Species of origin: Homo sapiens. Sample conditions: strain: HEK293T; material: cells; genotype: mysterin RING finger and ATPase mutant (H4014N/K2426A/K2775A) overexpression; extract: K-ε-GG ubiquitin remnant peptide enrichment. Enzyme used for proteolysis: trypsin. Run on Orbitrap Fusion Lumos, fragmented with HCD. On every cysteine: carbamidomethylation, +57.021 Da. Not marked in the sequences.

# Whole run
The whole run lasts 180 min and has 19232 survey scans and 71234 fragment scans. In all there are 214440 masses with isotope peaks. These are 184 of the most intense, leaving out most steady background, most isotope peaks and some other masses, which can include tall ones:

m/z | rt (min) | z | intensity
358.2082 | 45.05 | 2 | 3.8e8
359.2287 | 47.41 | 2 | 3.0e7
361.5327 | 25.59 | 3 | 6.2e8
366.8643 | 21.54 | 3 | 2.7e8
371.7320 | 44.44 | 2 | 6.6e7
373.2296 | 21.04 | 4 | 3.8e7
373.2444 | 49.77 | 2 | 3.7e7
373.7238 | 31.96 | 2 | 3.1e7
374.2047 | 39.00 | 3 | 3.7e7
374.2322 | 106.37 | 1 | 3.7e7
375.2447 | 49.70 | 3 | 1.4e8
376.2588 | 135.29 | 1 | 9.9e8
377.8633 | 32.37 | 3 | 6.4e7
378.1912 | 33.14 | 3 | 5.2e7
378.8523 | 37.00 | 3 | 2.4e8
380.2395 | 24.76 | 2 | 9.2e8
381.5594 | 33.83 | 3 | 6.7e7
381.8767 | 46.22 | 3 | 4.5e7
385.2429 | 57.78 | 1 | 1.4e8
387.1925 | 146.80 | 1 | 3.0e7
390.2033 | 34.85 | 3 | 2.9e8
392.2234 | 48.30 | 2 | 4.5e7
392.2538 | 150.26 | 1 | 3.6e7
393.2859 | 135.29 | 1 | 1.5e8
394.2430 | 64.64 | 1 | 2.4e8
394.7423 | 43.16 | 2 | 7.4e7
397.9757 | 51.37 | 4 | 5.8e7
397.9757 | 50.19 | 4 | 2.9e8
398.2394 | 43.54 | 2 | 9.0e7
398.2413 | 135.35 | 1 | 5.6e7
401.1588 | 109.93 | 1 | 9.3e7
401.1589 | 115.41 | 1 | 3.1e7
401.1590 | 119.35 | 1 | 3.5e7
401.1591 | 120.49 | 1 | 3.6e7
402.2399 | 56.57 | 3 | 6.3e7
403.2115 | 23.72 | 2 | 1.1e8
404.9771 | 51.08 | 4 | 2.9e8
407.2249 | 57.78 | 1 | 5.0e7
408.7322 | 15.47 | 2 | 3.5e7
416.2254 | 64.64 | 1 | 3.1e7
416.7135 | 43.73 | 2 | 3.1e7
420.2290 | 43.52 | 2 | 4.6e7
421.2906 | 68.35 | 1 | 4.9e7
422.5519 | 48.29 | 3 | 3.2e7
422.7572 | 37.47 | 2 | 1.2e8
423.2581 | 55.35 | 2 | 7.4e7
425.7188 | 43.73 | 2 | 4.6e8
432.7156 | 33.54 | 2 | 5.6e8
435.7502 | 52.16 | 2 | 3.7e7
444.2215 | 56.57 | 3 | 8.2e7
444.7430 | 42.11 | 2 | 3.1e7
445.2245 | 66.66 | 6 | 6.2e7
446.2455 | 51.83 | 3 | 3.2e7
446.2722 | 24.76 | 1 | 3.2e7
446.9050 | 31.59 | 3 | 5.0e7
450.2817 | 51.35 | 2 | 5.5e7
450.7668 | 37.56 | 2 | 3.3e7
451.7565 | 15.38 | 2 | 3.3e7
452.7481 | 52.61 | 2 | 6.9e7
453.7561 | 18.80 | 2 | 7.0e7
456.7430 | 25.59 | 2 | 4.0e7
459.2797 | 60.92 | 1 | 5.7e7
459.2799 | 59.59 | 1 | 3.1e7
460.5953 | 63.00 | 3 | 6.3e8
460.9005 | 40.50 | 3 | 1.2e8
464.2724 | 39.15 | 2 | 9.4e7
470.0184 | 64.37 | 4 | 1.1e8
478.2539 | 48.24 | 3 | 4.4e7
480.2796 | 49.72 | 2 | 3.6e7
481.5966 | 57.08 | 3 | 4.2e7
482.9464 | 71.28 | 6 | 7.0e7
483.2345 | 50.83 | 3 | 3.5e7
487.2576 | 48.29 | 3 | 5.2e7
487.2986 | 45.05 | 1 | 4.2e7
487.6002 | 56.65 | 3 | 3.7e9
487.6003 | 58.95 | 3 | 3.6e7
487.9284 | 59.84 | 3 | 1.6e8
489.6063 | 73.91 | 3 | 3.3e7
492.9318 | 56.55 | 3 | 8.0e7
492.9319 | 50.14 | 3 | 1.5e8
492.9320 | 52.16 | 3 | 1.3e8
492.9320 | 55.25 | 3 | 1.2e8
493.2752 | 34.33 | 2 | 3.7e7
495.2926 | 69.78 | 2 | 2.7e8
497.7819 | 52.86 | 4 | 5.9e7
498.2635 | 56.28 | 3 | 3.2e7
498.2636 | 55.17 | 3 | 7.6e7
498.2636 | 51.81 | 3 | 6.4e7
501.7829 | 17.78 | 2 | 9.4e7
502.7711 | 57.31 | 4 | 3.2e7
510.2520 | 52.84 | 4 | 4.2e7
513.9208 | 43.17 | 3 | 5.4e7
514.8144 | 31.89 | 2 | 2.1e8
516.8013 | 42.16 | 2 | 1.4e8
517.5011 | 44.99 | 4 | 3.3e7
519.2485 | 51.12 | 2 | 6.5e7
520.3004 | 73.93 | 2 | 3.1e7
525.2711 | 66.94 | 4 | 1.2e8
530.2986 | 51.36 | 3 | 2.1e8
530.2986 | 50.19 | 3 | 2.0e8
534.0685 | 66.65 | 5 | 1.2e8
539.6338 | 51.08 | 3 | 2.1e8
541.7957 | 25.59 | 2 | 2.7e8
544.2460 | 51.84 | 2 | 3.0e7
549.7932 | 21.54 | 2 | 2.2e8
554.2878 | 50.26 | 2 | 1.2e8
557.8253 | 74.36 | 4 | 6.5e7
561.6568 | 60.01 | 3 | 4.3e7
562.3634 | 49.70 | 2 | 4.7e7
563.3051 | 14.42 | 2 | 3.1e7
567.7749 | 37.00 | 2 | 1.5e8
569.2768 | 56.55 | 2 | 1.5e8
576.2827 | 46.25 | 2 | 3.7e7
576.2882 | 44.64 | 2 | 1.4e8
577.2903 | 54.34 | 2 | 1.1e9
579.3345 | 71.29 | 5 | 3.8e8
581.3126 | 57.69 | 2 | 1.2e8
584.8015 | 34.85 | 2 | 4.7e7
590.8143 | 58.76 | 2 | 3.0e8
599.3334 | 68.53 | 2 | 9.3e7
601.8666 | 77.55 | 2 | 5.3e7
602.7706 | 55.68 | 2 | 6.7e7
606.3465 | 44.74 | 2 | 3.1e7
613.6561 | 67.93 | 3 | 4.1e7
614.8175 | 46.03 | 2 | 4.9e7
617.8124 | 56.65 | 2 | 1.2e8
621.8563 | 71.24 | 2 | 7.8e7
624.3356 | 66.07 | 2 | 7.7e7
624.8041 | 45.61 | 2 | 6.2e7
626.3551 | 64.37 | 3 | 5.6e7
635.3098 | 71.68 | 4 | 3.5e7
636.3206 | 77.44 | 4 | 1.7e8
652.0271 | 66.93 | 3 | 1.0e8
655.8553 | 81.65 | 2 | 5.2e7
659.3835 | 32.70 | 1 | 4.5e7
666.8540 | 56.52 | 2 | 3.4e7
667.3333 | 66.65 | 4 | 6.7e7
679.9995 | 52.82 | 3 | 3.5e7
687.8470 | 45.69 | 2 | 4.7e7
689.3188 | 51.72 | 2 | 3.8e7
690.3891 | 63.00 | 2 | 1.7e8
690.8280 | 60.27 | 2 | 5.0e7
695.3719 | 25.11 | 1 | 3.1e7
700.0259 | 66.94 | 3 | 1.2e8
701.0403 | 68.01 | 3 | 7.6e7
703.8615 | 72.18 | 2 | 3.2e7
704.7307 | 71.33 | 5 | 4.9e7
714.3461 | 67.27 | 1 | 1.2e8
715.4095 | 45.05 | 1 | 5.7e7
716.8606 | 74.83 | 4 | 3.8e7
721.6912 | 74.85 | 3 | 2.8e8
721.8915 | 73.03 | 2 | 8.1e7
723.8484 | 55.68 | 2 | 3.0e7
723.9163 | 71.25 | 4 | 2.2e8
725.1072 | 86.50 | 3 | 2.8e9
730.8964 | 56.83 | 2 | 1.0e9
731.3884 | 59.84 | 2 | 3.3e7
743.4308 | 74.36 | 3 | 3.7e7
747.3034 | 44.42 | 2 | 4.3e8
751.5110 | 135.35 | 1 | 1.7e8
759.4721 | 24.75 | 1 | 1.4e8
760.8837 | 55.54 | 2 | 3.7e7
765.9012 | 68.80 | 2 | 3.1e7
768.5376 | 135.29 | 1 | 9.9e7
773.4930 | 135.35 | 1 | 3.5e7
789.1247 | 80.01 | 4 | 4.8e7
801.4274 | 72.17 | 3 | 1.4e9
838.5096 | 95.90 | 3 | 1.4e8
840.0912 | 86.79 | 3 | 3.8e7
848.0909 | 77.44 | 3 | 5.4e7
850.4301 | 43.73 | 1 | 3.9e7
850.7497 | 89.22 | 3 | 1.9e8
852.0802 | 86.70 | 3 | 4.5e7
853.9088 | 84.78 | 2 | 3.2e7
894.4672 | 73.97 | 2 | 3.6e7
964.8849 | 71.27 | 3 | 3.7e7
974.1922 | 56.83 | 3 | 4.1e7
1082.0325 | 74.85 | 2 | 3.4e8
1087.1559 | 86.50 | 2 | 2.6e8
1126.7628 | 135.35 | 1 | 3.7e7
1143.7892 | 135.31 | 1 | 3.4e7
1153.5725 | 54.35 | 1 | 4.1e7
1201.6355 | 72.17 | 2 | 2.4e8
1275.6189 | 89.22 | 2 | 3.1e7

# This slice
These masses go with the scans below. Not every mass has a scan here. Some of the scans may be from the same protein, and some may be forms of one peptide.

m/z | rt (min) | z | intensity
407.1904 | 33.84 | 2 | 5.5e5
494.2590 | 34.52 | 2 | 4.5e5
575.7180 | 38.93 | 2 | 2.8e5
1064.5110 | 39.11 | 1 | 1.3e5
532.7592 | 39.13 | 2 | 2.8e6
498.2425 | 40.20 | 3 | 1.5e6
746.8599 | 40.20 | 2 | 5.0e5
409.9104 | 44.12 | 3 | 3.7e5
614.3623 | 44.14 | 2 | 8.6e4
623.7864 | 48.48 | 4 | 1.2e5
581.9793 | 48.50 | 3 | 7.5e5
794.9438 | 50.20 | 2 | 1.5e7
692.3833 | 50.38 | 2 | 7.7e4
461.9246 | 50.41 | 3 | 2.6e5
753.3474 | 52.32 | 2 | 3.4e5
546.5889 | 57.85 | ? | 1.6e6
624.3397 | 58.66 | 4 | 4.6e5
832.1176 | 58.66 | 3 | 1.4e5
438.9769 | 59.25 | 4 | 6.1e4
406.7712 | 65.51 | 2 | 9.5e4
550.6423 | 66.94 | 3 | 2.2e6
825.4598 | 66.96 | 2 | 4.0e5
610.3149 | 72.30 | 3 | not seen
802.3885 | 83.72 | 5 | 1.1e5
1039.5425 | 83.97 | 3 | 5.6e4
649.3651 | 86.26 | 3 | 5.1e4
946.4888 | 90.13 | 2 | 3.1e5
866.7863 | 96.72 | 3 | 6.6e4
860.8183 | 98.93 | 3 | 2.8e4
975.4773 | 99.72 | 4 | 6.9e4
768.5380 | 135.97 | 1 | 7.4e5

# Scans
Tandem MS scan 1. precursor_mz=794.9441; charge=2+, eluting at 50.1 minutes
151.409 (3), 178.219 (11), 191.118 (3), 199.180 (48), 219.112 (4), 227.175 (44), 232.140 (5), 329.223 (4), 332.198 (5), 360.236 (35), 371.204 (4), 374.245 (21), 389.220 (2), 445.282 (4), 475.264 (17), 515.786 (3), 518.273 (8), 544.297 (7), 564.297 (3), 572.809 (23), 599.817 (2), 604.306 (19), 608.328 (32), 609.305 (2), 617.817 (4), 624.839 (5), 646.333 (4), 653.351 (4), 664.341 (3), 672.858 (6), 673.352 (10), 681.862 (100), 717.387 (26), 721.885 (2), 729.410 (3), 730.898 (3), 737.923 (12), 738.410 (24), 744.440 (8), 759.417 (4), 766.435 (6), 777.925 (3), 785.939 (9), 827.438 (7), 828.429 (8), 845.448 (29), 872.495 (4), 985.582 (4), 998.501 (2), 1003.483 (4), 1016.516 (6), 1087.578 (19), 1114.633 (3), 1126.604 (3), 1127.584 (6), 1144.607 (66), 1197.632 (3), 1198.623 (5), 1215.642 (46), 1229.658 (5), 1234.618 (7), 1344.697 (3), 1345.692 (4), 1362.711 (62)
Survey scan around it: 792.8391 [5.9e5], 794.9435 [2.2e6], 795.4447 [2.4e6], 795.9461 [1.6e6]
Assignment: unidentified

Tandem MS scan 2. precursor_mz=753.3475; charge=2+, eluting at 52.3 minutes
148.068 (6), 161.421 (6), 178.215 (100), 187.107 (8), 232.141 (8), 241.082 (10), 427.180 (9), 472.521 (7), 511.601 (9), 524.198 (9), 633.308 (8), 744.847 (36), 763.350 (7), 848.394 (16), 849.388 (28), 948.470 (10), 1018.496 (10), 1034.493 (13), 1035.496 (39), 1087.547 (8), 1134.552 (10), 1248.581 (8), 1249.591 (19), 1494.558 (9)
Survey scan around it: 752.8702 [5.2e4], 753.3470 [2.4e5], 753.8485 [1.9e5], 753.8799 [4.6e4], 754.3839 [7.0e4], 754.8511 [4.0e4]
Assignment: not identified

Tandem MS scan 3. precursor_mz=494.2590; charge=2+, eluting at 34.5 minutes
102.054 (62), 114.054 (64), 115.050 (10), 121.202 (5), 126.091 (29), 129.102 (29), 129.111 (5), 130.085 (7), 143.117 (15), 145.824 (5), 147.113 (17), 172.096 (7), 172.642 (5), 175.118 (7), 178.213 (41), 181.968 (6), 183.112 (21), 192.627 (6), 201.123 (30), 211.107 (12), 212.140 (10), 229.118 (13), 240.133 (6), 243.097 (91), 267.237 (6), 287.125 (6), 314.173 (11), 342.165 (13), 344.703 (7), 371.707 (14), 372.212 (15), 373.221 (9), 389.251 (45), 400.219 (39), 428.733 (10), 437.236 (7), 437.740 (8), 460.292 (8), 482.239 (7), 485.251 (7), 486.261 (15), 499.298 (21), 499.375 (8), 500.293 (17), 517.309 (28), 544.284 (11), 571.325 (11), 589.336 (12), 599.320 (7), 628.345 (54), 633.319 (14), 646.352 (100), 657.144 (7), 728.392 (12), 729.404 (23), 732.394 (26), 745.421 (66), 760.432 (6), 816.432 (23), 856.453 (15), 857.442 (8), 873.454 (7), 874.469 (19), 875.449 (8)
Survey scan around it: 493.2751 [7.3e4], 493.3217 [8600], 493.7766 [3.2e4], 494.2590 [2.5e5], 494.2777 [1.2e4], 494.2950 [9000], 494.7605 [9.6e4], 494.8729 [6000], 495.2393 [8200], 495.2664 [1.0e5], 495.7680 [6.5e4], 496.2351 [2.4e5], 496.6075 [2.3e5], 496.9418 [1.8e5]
Assignment: (+42.01)-AEVEQK(+114.04)K
Conf.: firm
From: Small ribosomal subunit protein uS19 (RPS15, P62841)
Marked peaks: y4 (646.352), b2 (243.097), y5 (745.421), b1 (114.054), imm. E (102.054), y4-H2O (628.345), y2 (389.251), int EV-CO (201.123), y1-H2O (129.102), y3 (517.309), y3-H2O (499.298), y6 (874.469), y1 (147.113), y6-H2O (856.453), int EV (229.118), b3 (342.165), int EV-H2O (211.107), y5-NH3 (728.392), a3 (314.173), y6-H2O(2+) (428.733), y6-NH3 (857.442), y6(2+) (437.740), p-H2O(2+) (485.251), y1-NH3 (130.085)

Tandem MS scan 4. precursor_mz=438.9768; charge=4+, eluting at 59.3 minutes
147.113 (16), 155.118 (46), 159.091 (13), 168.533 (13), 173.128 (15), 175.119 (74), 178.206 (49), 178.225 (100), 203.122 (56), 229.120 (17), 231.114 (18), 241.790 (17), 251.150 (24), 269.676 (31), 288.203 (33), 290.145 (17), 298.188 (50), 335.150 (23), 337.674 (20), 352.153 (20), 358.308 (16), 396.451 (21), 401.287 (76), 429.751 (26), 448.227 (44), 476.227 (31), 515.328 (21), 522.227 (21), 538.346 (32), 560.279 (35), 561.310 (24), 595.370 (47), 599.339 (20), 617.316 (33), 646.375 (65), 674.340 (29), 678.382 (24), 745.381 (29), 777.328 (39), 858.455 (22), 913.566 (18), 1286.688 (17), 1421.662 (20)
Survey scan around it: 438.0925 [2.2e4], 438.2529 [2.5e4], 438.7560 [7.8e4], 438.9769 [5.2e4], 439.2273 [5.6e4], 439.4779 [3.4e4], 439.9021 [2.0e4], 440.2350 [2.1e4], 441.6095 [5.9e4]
Assignment: LPSDPFTHLAPK(+114.04)CR
Conf.: good
From: Endoribonuclease Dicer (DICER1, Q9UPY3)
Marked peaks: y1 (175.119), b8(2+) (448.227), y4 (674.340), y5 (745.381), y2 (335.150), y6 (858.455), y4(2+) (337.674)

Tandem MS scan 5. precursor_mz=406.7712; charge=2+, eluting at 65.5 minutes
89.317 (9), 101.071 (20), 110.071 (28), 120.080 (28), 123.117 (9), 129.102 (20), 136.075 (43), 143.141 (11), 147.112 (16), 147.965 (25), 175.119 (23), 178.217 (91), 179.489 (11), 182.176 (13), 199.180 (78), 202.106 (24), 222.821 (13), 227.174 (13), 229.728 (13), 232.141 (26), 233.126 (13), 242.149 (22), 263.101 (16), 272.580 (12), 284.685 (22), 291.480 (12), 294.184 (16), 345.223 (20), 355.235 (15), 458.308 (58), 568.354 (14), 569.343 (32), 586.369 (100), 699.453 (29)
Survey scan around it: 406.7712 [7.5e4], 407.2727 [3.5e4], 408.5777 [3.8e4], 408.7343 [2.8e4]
Assignment: LIQLLGR
Conf.: good
Competing matches: LLQLLGR, speculative
From: Very-long-chain (3R)-3-hydroxyacyl-CoA dehydratase 3 (HACD3, Q9P035) (or a close relative)
Marked peaks (best match): y5 (586.369), a2 (199.180), y4 (458.308), y5-NH3 (569.343), y6 (699.453), y2 (232.141), y1 (175.119), int IQ (242.149), y3 (345.223), imm. Q (101.071), b3 (355.235), b2 (227.174)

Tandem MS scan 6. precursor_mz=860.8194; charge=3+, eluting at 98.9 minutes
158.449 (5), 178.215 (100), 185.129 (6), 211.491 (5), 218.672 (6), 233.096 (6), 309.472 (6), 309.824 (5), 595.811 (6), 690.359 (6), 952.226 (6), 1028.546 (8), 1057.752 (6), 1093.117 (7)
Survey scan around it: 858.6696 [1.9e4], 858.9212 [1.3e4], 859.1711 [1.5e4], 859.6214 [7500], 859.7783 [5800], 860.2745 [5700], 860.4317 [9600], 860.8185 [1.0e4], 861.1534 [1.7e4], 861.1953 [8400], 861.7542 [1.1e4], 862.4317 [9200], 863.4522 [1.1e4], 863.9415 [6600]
Assignment: LAALQM(+15.99)YIATVTTKQTQK(+114.04)ISLK
Conf.: speculative
Competing matches: LAALQM(+15.99)YIATVTTK(+114.04)QTQKISLK, speculative
From: FERM and PDZ domain-containing protein 4 (FRMPD4, Q14CM0), if the peptide is right
Marked peaks (best match): b2 (185.129)

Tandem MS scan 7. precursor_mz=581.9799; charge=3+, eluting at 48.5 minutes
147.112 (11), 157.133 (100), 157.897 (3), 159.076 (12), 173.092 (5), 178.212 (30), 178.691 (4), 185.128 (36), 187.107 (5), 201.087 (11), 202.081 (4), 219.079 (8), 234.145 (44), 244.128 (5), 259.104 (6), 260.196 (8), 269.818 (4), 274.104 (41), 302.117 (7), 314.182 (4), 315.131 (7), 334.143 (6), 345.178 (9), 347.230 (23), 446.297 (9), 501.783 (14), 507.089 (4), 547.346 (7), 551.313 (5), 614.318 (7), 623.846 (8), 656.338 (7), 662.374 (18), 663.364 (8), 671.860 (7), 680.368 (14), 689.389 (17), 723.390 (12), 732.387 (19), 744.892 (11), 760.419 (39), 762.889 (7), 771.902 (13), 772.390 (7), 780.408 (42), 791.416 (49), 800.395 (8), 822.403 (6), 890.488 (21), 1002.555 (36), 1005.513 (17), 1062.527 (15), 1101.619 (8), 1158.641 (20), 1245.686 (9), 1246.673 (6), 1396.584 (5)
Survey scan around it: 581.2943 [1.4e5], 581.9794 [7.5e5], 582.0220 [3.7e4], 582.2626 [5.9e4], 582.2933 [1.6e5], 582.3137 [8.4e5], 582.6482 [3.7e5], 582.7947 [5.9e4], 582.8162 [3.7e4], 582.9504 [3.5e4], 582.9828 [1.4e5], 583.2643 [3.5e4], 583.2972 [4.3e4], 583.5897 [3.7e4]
Assignment: ALAENSGVK(+114.04)ANEVISK
Conf.: firm
From: T-complex protein 1 subunit theta (CCT8, P50990)
Marked peaks: a2 (157.133), y2 (234.145), y14(2+) (780.408), y7 (760.419), y8 (1002.555), b2 (185.128), y3 (347.230), y10 (1158.641), y6 (689.389), y8(2+) (501.783), y12(2+) (680.368), y14-NH3(2+) (771.902), y13(2+) (744.892), y1 (147.112), int AE (201.087), y11 (1245.686), y4 (446.297), y9 (1101.619), int AEN (315.131), y12-NH3(2+) (671.860), int NSG (259.104), int SGV (244.128), int AE-CO (173.092), y9(2+) (551.313), int K(+114.04)A (314.182), int NS (202.081)
Apparently also in the isolation window: TGDVEDSTVLK, charge 2, m/z 582.29; its peaks: b2 (159.076), y2 (260.196), b3 (274.104), y5 (547.346), y6 (662.374), y7 (791.416), y9 (1005.513), y10 (1062.527)

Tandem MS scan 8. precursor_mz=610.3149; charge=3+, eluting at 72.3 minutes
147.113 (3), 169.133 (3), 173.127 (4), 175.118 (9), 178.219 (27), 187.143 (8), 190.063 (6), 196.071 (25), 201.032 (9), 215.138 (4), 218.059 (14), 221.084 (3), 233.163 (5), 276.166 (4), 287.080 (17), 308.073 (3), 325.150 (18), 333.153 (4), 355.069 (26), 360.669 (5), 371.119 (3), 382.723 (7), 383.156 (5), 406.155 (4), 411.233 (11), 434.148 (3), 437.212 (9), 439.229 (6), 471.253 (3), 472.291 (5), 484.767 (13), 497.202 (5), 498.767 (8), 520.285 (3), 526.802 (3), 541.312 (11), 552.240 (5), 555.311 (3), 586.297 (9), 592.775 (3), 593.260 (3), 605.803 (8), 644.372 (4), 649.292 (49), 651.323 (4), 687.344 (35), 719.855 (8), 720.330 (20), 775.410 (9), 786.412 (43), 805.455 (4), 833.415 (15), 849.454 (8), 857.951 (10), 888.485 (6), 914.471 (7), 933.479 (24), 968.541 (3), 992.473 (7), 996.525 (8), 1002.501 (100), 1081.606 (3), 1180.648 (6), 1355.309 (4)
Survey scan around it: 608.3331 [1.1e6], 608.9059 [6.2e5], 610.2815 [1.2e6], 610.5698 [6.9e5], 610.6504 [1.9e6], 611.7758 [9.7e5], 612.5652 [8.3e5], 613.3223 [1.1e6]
Assignment: (-17.03)-QEK(+114.04)RPLFLAPDFDR
Conf.: firm
From: Very-long-chain (3R)-3-hydroxyacyl-CoA dehydratase 3 (HACD3, Q9P035)
Marked peaks: y5 (649.292), y12-NH3(2+) (786.412), y6 (720.330), y5(2+) (325.150), y7 (833.415), y3 (437.212), y1 (175.118), b6 (849.454), b7 (996.525), b7(2+) (498.767), b9 (1180.648), y4 (552.240), y6(2+) (360.669), b8(2+) (555.311)

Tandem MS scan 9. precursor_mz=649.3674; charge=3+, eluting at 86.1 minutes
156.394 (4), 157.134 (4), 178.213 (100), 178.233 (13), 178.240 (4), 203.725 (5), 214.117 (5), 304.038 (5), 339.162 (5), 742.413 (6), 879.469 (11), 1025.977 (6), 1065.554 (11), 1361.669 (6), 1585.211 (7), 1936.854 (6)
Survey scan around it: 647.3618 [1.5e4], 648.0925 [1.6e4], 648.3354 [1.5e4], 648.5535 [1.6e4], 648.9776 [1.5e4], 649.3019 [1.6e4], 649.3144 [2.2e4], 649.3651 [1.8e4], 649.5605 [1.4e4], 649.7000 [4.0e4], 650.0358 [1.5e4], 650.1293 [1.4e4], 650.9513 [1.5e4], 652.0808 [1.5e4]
Assignment: AAALVLQTIWGYK(+114.04)ELR
Conf.: tentative
From: Catenin delta-1 (CTNND1, O60716), if the peptide is right
Marked peaks: y6 (879.469), y7 (1065.554), b3 (214.117)

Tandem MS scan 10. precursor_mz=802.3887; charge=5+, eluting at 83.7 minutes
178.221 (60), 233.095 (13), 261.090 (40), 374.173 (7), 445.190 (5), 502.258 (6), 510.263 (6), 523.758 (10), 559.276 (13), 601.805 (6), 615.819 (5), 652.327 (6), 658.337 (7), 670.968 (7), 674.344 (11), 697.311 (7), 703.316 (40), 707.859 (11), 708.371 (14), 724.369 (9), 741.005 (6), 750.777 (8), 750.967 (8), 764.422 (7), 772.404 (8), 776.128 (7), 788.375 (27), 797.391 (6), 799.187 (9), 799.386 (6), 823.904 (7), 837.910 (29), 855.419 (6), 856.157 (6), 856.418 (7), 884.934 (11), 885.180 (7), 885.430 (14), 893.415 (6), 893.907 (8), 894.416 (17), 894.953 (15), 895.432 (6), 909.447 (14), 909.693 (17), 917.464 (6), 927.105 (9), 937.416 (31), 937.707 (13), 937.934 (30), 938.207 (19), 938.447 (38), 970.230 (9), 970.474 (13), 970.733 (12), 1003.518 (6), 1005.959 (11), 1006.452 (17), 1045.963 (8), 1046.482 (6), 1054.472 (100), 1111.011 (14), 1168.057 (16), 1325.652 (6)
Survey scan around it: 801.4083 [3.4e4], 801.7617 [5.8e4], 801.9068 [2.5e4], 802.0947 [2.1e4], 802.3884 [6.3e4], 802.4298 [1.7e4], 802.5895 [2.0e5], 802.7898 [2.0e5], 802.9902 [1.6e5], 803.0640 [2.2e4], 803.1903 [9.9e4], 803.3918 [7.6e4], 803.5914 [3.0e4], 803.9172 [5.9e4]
Assignment: MEIVDHALHALTDEVIIPHSGWEREPNEDCK(+114.04)PR
Conf.: good
From: Catenin delta-1 (CTNND1, O60716)
Marked peaks: y16(2+) (1054.472), y16(3+) (703.316), b2 (261.090), y14(2+) (937.416), b15(2+) (837.910), b14(2+) (788.375), y13(2+) 13C (894.416), y15(2+) 13C (1006.452), b8 (909.447), y17(2+) (1111.011), b10(2+) (559.276), a2 (233.095), y15(2+) (1005.959), y4 (674.344), b9(2+) (523.758), y16-NH3(2+) (1045.963), y13(2+) (893.907), y15(3+) (670.968), b3 (374.173), y17(3+) (741.005), b24(3+) (917.464), int TDEV (445.190), b11(2+) (615.819)

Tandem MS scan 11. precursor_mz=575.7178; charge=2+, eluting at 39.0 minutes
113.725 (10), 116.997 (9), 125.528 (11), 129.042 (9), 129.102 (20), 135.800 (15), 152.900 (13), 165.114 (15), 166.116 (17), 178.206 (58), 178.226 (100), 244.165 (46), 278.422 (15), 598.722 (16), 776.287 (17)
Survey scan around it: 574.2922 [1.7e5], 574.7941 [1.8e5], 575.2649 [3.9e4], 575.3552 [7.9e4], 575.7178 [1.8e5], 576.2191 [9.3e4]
Assignment: KDWDDDQND
Conf.: tentative
From: T-complex protein 1 subunit theta (CCT8, P50990), if the peptide is right
Marked peaks: no assignments

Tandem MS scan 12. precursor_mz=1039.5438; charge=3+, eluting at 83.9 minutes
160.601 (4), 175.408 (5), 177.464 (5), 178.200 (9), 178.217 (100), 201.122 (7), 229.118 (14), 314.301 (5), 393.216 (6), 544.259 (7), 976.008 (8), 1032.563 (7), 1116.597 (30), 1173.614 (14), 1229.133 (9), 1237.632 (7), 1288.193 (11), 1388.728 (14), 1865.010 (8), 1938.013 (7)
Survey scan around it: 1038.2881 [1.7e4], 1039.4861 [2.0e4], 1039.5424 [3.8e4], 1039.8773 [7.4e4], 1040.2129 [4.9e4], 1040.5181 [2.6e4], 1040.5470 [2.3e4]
Assignment: VELSDVQNPAISITENVLHFK(+114.04)AQGHGAK
Conf.: fair
Competing matches: VELSDVQNPAISITENVLHFKAQGHGAK(+114.04), speculative
From: Very-long-chain (3R)-3-hydroxyacyl-CoA dehydratase 3 (HACD3, Q9P035)
Marked peaks (best match): y20(2+) (1116.597), y21(2+) (1173.614), b2 (229.118), y22-NH3(2+) (1229.133), y17(2+) (976.008), y18(2+) (1032.563), b5 (544.259), y22(2+) (1237.632), a2 (201.122)

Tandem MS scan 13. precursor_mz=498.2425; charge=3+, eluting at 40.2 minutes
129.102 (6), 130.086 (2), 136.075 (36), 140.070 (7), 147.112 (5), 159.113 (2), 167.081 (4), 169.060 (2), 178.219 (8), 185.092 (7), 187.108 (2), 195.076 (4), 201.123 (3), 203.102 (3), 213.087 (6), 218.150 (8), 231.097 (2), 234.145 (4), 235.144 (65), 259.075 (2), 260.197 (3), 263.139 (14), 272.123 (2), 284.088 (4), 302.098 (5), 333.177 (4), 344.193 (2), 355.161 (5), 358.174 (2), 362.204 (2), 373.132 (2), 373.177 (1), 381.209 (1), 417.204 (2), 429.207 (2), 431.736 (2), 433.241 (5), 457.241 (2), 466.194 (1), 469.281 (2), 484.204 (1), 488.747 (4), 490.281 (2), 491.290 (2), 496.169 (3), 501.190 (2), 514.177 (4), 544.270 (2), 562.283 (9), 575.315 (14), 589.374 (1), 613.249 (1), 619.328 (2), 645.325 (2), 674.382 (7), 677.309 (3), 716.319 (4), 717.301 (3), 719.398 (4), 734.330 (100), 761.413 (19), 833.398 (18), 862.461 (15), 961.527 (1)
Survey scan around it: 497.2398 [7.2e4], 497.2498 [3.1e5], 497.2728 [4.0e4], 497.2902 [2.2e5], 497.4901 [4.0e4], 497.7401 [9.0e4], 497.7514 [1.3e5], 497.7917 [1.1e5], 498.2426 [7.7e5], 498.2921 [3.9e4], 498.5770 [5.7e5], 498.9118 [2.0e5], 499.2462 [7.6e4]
Assignment: ETEGDVTSVK(+114.04)DAK
Conf.: firm
From: T-complex protein 1 subunit theta (CCT8, P50990)
Marked peaks: y6 (761.413), y7 (862.461), y4 (575.315), y2 (218.150), y5 (674.382), y1-H2O (129.102), b2-H2O (213.087), y1 (147.112), int EGD (302.098), b5-H2O (514.177), y3 (333.177), int EGD-H2O (284.088), a2 (203.102), y2-NH3 (201.123), int SVK(+114.04)D (544.270), b2 (231.097), int VK(+114.04)D (457.241), y1-NH3 (130.086), int K(+114.04)DA (429.207), int GDV (272.123), y7(2+) (431.736), y6(2+) (381.209), y8 (961.527), b6-H2O (613.249)

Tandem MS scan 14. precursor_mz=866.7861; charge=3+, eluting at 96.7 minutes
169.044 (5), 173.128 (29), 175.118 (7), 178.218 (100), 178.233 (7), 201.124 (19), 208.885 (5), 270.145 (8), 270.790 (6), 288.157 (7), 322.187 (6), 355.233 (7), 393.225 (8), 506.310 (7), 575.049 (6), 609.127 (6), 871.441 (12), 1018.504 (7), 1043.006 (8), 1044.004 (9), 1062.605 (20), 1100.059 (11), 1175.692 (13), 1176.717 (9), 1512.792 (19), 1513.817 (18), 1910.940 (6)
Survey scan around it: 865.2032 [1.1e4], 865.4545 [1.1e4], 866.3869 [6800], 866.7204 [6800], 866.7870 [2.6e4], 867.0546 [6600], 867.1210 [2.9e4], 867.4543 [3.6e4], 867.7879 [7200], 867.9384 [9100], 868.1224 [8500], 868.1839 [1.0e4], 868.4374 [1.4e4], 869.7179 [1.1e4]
Assignment: no peptide assigned

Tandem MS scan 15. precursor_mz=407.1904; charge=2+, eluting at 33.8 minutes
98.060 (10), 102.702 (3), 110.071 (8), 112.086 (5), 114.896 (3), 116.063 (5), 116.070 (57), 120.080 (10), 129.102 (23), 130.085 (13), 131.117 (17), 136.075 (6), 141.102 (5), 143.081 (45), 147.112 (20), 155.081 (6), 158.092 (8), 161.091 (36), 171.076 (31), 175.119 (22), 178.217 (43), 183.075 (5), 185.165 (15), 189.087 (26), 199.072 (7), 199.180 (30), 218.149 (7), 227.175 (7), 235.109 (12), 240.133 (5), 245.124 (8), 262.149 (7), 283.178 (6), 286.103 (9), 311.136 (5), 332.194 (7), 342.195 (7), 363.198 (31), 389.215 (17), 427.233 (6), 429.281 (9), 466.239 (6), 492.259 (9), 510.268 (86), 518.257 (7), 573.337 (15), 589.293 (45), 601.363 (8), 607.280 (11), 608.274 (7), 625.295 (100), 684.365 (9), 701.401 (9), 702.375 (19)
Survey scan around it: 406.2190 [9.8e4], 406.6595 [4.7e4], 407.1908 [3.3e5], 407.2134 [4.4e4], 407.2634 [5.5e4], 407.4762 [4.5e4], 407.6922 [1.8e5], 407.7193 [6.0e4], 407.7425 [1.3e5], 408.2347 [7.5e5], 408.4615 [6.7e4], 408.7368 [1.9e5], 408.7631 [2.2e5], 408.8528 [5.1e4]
Assignment: STDFTSR
Conf.: good
From: ATP-dependent RNA helicase DHX15 (DHX15, O43143)
Marked peaks: y5 (625.295), y4 (510.268), a2 (161.091), y3 (363.198), b2-H2O (171.076), b2 (189.087), y1 (175.119), y5-H2O (607.280), imm. F (120.080), y4-H2O (492.259), b3-H2O (286.103), y2-NH3 (245.124), y1-NH3 (158.092), y2 (262.149), imm. R-NH3 (112.086)

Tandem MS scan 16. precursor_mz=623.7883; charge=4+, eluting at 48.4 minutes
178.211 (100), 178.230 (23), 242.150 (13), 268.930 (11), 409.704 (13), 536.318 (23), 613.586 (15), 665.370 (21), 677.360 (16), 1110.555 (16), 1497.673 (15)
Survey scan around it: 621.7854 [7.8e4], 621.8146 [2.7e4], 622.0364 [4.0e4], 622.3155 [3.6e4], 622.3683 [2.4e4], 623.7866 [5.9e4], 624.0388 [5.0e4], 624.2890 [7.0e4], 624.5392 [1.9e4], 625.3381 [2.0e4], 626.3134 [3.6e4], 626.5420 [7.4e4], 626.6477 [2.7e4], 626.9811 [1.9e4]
Assignment: LQCK(+114.04)GHGECPTTENTETFIR
Conf.: tentative
From: mRNA-capping enzyme (RNGTT, O60942), if the peptide is right
Marked peaks: y4 (536.318), y5 (665.370), y9 (1110.555), b2 (242.150)

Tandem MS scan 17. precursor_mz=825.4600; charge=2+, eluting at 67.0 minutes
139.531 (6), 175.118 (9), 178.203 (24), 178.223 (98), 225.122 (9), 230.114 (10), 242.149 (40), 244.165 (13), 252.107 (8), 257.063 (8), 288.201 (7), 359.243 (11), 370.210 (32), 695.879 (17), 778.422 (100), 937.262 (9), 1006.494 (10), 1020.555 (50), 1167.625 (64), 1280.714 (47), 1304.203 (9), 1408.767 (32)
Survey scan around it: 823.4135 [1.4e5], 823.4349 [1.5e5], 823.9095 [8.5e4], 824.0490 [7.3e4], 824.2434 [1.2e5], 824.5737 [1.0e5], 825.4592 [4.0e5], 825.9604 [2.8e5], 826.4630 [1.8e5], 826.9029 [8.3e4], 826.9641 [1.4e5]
Assignment: LQQLFK(+114.04)GSQFAIR
Conf.: firm
From: Mitochondrial import receptor subunit TOM7 homolog (TOMM7, Q9P0U1)
Marked peaks: y7 (778.422), y9 (1167.625), y8 (1020.555), y10 (1280.714), b2 (242.149), b3 (370.210), y11 (1408.767), y11-H2O(2+) (695.879), y3 (359.243), y1 (175.118), b2-NH3 (225.122), y2 (288.201)

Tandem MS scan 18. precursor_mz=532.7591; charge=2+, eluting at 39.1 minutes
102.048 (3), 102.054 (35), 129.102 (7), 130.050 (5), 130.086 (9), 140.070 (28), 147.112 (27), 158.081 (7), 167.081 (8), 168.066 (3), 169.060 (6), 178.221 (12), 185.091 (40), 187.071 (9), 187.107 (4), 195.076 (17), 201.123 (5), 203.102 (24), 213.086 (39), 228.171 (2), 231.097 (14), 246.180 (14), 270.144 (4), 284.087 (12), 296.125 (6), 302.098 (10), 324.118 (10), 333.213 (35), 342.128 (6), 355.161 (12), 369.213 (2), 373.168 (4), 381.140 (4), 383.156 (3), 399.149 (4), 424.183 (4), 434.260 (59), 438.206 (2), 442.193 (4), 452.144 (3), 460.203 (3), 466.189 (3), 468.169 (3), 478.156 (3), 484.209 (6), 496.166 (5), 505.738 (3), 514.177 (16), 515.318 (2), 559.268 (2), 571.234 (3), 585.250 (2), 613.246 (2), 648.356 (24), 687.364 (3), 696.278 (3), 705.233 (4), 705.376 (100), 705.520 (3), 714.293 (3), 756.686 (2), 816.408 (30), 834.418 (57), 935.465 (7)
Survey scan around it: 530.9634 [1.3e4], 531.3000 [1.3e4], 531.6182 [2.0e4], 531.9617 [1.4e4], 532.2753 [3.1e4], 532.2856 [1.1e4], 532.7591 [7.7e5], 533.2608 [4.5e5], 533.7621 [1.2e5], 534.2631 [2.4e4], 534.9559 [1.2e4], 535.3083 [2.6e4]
Against scan 13, this peptide measures about 428.20 Da lighter. Recurring here: scan 13's b2 and y1. Shifted by that mass: scan 13's y5 to 246.180 (y2 here), y6 to 333.213 (y3 here), y7 to 434.260 (y4 here).
Assignment: ETEGDVTSVK
Conf.: firm
From: T-complex protein 1 subunit theta (CCT8, P50990)
Marked peaks: y7 (705.376), y4 (434.260), y8 (834.418), b2-H2O (213.086), y3 (333.213), a1 (102.054), y8-H2O (816.408), y1 (147.112), y6 (648.356), a2 (203.102), b5-H2O (514.177), b2 (231.097), y2 (246.180), int EGD-H2O (284.087), int EGD (302.098), int EG (187.071), y1-NH3 (130.086), y1-H2O (129.102), y9 (935.465), b3-H2O (342.128), int EG-H2O (169.060), int VT (201.123), int GDVT (373.168), b4-H2O (399.149), int SV (187.107), y7-H2O (687.364), b7-H2O (714.293), b6-H2O (613.246), y2-H2O (228.171), y5-H2O (515.318)

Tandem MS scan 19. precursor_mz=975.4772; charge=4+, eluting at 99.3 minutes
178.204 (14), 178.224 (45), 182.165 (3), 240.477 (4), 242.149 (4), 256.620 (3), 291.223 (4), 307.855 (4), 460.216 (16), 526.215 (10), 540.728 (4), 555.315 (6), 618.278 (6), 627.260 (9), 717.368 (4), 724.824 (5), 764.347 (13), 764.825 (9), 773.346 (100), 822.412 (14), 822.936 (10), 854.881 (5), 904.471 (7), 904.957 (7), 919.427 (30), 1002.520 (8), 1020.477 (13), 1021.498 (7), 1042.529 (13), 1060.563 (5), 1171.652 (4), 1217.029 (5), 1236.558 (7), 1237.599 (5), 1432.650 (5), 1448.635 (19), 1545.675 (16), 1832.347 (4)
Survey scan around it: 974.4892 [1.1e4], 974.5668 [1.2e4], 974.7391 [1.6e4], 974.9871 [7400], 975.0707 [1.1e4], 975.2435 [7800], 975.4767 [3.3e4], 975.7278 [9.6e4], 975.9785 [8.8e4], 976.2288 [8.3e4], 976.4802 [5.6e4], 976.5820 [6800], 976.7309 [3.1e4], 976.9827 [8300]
Assignment: GLAEALQMEVKPYNVYITVAYPPDTDTPGFAEENR
Conf.: good
From: 3-ketodihydrosphingosine reductase (KDSR, Q06136)
Marked peaks: y14(2+) (773.346), y8 (919.427), y13 (1448.635), y14 (1545.675), y8(2+) (460.216), b10 (1042.529), y9 (1020.477), y14-H2O(2+) (764.347), int PPDTD (526.215), int PPDTDT (627.260), y14-NH3(2+) (764.825), b18-NH3(2+) (1002.520), y11 (1236.558), b6 (555.315), y5 (618.278), y15(2+) (854.881), b19(2+) (1060.563), y13(2+) (724.824), b3 (242.149)

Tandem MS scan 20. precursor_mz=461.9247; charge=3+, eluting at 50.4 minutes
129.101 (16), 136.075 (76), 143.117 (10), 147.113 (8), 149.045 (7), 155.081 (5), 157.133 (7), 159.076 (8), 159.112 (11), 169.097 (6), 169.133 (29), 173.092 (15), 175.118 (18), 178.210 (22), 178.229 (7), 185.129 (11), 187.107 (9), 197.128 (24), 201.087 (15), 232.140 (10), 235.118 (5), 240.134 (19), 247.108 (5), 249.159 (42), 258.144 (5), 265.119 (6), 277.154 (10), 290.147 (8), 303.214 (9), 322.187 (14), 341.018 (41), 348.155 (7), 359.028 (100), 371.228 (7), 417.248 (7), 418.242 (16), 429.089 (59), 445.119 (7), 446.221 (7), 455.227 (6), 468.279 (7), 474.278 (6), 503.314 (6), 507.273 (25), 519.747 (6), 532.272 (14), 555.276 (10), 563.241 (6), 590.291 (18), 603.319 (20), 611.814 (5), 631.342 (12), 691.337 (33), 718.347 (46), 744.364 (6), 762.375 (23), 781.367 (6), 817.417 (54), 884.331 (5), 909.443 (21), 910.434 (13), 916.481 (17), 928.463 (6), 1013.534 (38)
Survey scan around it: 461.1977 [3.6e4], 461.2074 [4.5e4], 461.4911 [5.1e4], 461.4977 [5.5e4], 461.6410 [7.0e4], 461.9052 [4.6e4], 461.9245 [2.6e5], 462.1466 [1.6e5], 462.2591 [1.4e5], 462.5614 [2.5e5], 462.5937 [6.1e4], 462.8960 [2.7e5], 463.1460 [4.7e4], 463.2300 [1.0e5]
Assignment: VSALPVVDEK(+114.04)GR
Conf.: firm
From: 5'-AMP-activated protein kinase subunit gamma-1 (PRKAG1, P54619)
Marked peaks: y6 (817.417), y5 (718.347), y8 (1013.534), y8(2+) (507.273), y4 (603.319), b3-H2O (240.134), y1 (175.118), y7 (916.481), a2 (159.112), y2 (232.140), b2 (187.107), b5 (468.279), b4 (371.228), y3 (474.278), b2-H2O (169.097), b3 (258.144)

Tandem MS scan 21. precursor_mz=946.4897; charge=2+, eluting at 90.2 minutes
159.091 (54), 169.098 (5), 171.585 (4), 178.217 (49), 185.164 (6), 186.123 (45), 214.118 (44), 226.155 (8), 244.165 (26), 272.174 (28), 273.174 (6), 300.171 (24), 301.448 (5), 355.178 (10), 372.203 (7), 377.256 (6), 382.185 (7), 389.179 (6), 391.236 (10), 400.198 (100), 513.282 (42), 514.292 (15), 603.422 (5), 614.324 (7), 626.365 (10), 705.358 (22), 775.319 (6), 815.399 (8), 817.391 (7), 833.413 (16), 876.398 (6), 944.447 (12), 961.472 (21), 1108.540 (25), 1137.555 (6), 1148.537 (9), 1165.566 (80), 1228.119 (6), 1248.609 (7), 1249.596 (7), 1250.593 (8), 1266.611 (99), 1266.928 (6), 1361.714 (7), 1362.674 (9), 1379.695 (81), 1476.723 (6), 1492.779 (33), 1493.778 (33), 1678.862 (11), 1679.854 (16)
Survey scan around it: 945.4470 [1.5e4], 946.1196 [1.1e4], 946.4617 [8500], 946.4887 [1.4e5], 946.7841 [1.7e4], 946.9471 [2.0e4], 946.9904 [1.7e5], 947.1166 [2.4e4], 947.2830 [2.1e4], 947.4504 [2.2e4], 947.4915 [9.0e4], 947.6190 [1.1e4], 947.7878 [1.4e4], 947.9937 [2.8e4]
Assignment: K(+114.04)NRAGSPSPQPSGELPR
Conf.: speculative
From: Rho GTPase-activating protein 45 (ARHGAP45, Q92619), if the peptide is right
Marked peaks: y14 (1379.695), b3 (513.282), y2 (272.174), y4 (514.292), y14-NH3 (1362.674), b10 (1137.555)

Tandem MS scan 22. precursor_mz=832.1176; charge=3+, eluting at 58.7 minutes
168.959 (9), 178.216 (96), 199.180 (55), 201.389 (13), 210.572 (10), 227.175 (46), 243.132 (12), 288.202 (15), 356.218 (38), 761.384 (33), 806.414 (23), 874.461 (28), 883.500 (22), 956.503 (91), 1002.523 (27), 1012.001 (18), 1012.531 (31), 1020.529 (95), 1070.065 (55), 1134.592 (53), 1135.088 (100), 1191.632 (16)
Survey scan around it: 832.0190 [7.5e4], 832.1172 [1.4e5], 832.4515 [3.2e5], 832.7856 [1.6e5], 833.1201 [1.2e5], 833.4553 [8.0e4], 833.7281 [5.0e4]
Assignment: LLEVQGSRPGK(+114.04)NVQLTENEIR
Conf.: good
From: Serine/threonine-protein phosphatase PP1-alpha catalytic subunit (PPP1CA, P62136)
Marked peaks: y19(2+) 13C (1135.088), y17(2+) (1020.529), y16(2+) (956.503), y18(2+) (1070.065), a2 (199.180), y19(2+) (1134.592), b2 (227.175), b3 (356.218), y6 (761.384), y7 (874.461), y8 (1002.523), b8 (883.500), y2 (288.202), int LE (243.132)

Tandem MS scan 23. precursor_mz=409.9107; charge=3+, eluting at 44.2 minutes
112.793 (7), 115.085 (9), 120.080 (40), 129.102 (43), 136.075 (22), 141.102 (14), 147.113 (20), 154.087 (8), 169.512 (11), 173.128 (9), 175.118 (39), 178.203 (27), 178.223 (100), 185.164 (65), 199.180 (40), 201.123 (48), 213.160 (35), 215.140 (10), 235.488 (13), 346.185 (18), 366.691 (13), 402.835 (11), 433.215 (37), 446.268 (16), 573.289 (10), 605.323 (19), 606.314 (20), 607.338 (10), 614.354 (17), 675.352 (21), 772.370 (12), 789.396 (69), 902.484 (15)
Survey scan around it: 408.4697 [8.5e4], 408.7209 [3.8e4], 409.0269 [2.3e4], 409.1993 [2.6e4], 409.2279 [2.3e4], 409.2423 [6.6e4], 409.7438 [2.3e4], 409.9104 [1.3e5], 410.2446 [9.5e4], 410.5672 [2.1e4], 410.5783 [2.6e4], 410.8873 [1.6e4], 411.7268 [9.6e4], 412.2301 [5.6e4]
Assignment: LVLINK(+114.04)SGNR
Conf.: firm
From: Catenin delta-1 (CTNND1, O60716)
Marked peaks: y6 (789.396), a2 (185.164), y1 (175.118), y4 (433.215), b2 (213.160), y5 (675.352), y3 (346.185), y7 (902.484), y6-NH3 (772.370)

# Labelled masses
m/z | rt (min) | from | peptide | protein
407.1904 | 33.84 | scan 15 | STDFTSR | DHX15
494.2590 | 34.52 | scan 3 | (+42.01)-AEVEQK(+114.04)K | RPS15
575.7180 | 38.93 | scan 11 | KDWDDDQND (uncertain) | CCT8, if the peptide is right
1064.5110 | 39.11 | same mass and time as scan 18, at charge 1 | ETEGDVTSVK | CCT8
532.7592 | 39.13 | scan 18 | ETEGDVTSVK | CCT8
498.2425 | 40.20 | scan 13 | ETEGDVTSVK(+114.04)DAK | CCT8
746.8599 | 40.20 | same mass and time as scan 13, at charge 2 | ETEGDVTSVK(+114.04)DAK | CCT8
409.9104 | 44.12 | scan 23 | LVLINK(+114.04)SGNR | CTNND1
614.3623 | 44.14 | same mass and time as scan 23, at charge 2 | LVLINK(+114.04)SGNR | CTNND1
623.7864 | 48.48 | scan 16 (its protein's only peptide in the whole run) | LQCK(+114.04)GHGECPTTENTETFIR (uncertain) | RNGTT, if the peptide is right (rests on one peptide)
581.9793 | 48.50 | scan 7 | ALAENSGVK(+114.04)ANEVISK | CCT8
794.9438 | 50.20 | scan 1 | unassigned | -
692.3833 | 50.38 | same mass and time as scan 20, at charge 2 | VSALPVVDEK(+114.04)GR | PRKAG1
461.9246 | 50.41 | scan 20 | VSALPVVDEK(+114.04)GR | PRKAG1
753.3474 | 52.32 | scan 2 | unassigned | -
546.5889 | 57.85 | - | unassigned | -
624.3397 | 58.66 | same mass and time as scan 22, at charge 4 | LLEVQGSRPGK(+114.04)NVQLTENEIR | PPP1CA
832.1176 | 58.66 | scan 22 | LLEVQGSRPGK(+114.04)NVQLTENEIR | PPP1CA
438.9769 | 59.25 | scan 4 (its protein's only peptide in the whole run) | LPSDPFTHLAPK(+114.04)CR | DICER1 (rests on one peptide)
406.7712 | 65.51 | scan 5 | LIQLLGR | HACD3 (or a close relative)
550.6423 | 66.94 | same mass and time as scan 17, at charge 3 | LQQLFK(+114.04)GSQFAIR | TOMM7
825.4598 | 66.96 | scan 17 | LQQLFK(+114.04)GSQFAIR | TOMM7
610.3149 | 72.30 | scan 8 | (-17.03)-QEK(+114.04)RPLFLAPDFDR | HACD3
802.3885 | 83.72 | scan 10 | MEIVDHALHALTDEVIIPHSGWEREPNEDCK(+114.04)PR | CTNND1
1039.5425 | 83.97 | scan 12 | VELSDVQNPAISITENVLHFK(+114.04)AQGHGAK (site uncertain) | HACD3
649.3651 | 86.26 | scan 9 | AAALVLQTIWGYK(+114.04)ELR (uncertain) | CTNND1, if the peptide is right
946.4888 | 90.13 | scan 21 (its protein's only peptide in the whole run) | K(+114.04)NRAGSPSPQPSGELPR (only a guess) | ARHGAP45, if the peptide is right (rests on one peptide)
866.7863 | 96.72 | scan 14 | unassigned | -
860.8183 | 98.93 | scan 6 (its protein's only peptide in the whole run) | LAALQM(+15.99)YIATVTTKQTQK(+114.04)ISLK (only a guess) | FRMPD4, if the peptide is right (rests on one peptide)
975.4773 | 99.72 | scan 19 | GLAEALQMEVKPYNVYITVAYPPDTDTPGFAEENR | KDSR
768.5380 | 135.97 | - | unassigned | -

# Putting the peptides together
- Scans 5, 8 and 12: 3 peptides of Very-long-chain (3R)-3-hydroxyacyl-CoA dehydratase 3 (HACD3, Q9P035). These scans cover residues 23-50, 96-109 and 218-224 of its 362 residues. 1 of the peptides could also come from a close relative.
- Scans 7, 13 and 18: 3 peptides of T-complex protein 1 subunit theta (CCT8, P50990). These scans cover residues 226-238 and 451-466 of its 548 residues. Scan 11 may belong here too.
- Scans 10 and 23: 2 peptides of Catenin delta-1 (CTNND1, O60716). These scans cover residues 487-519 and 805-814 of its 968 residues. Scan 9 may belong here too.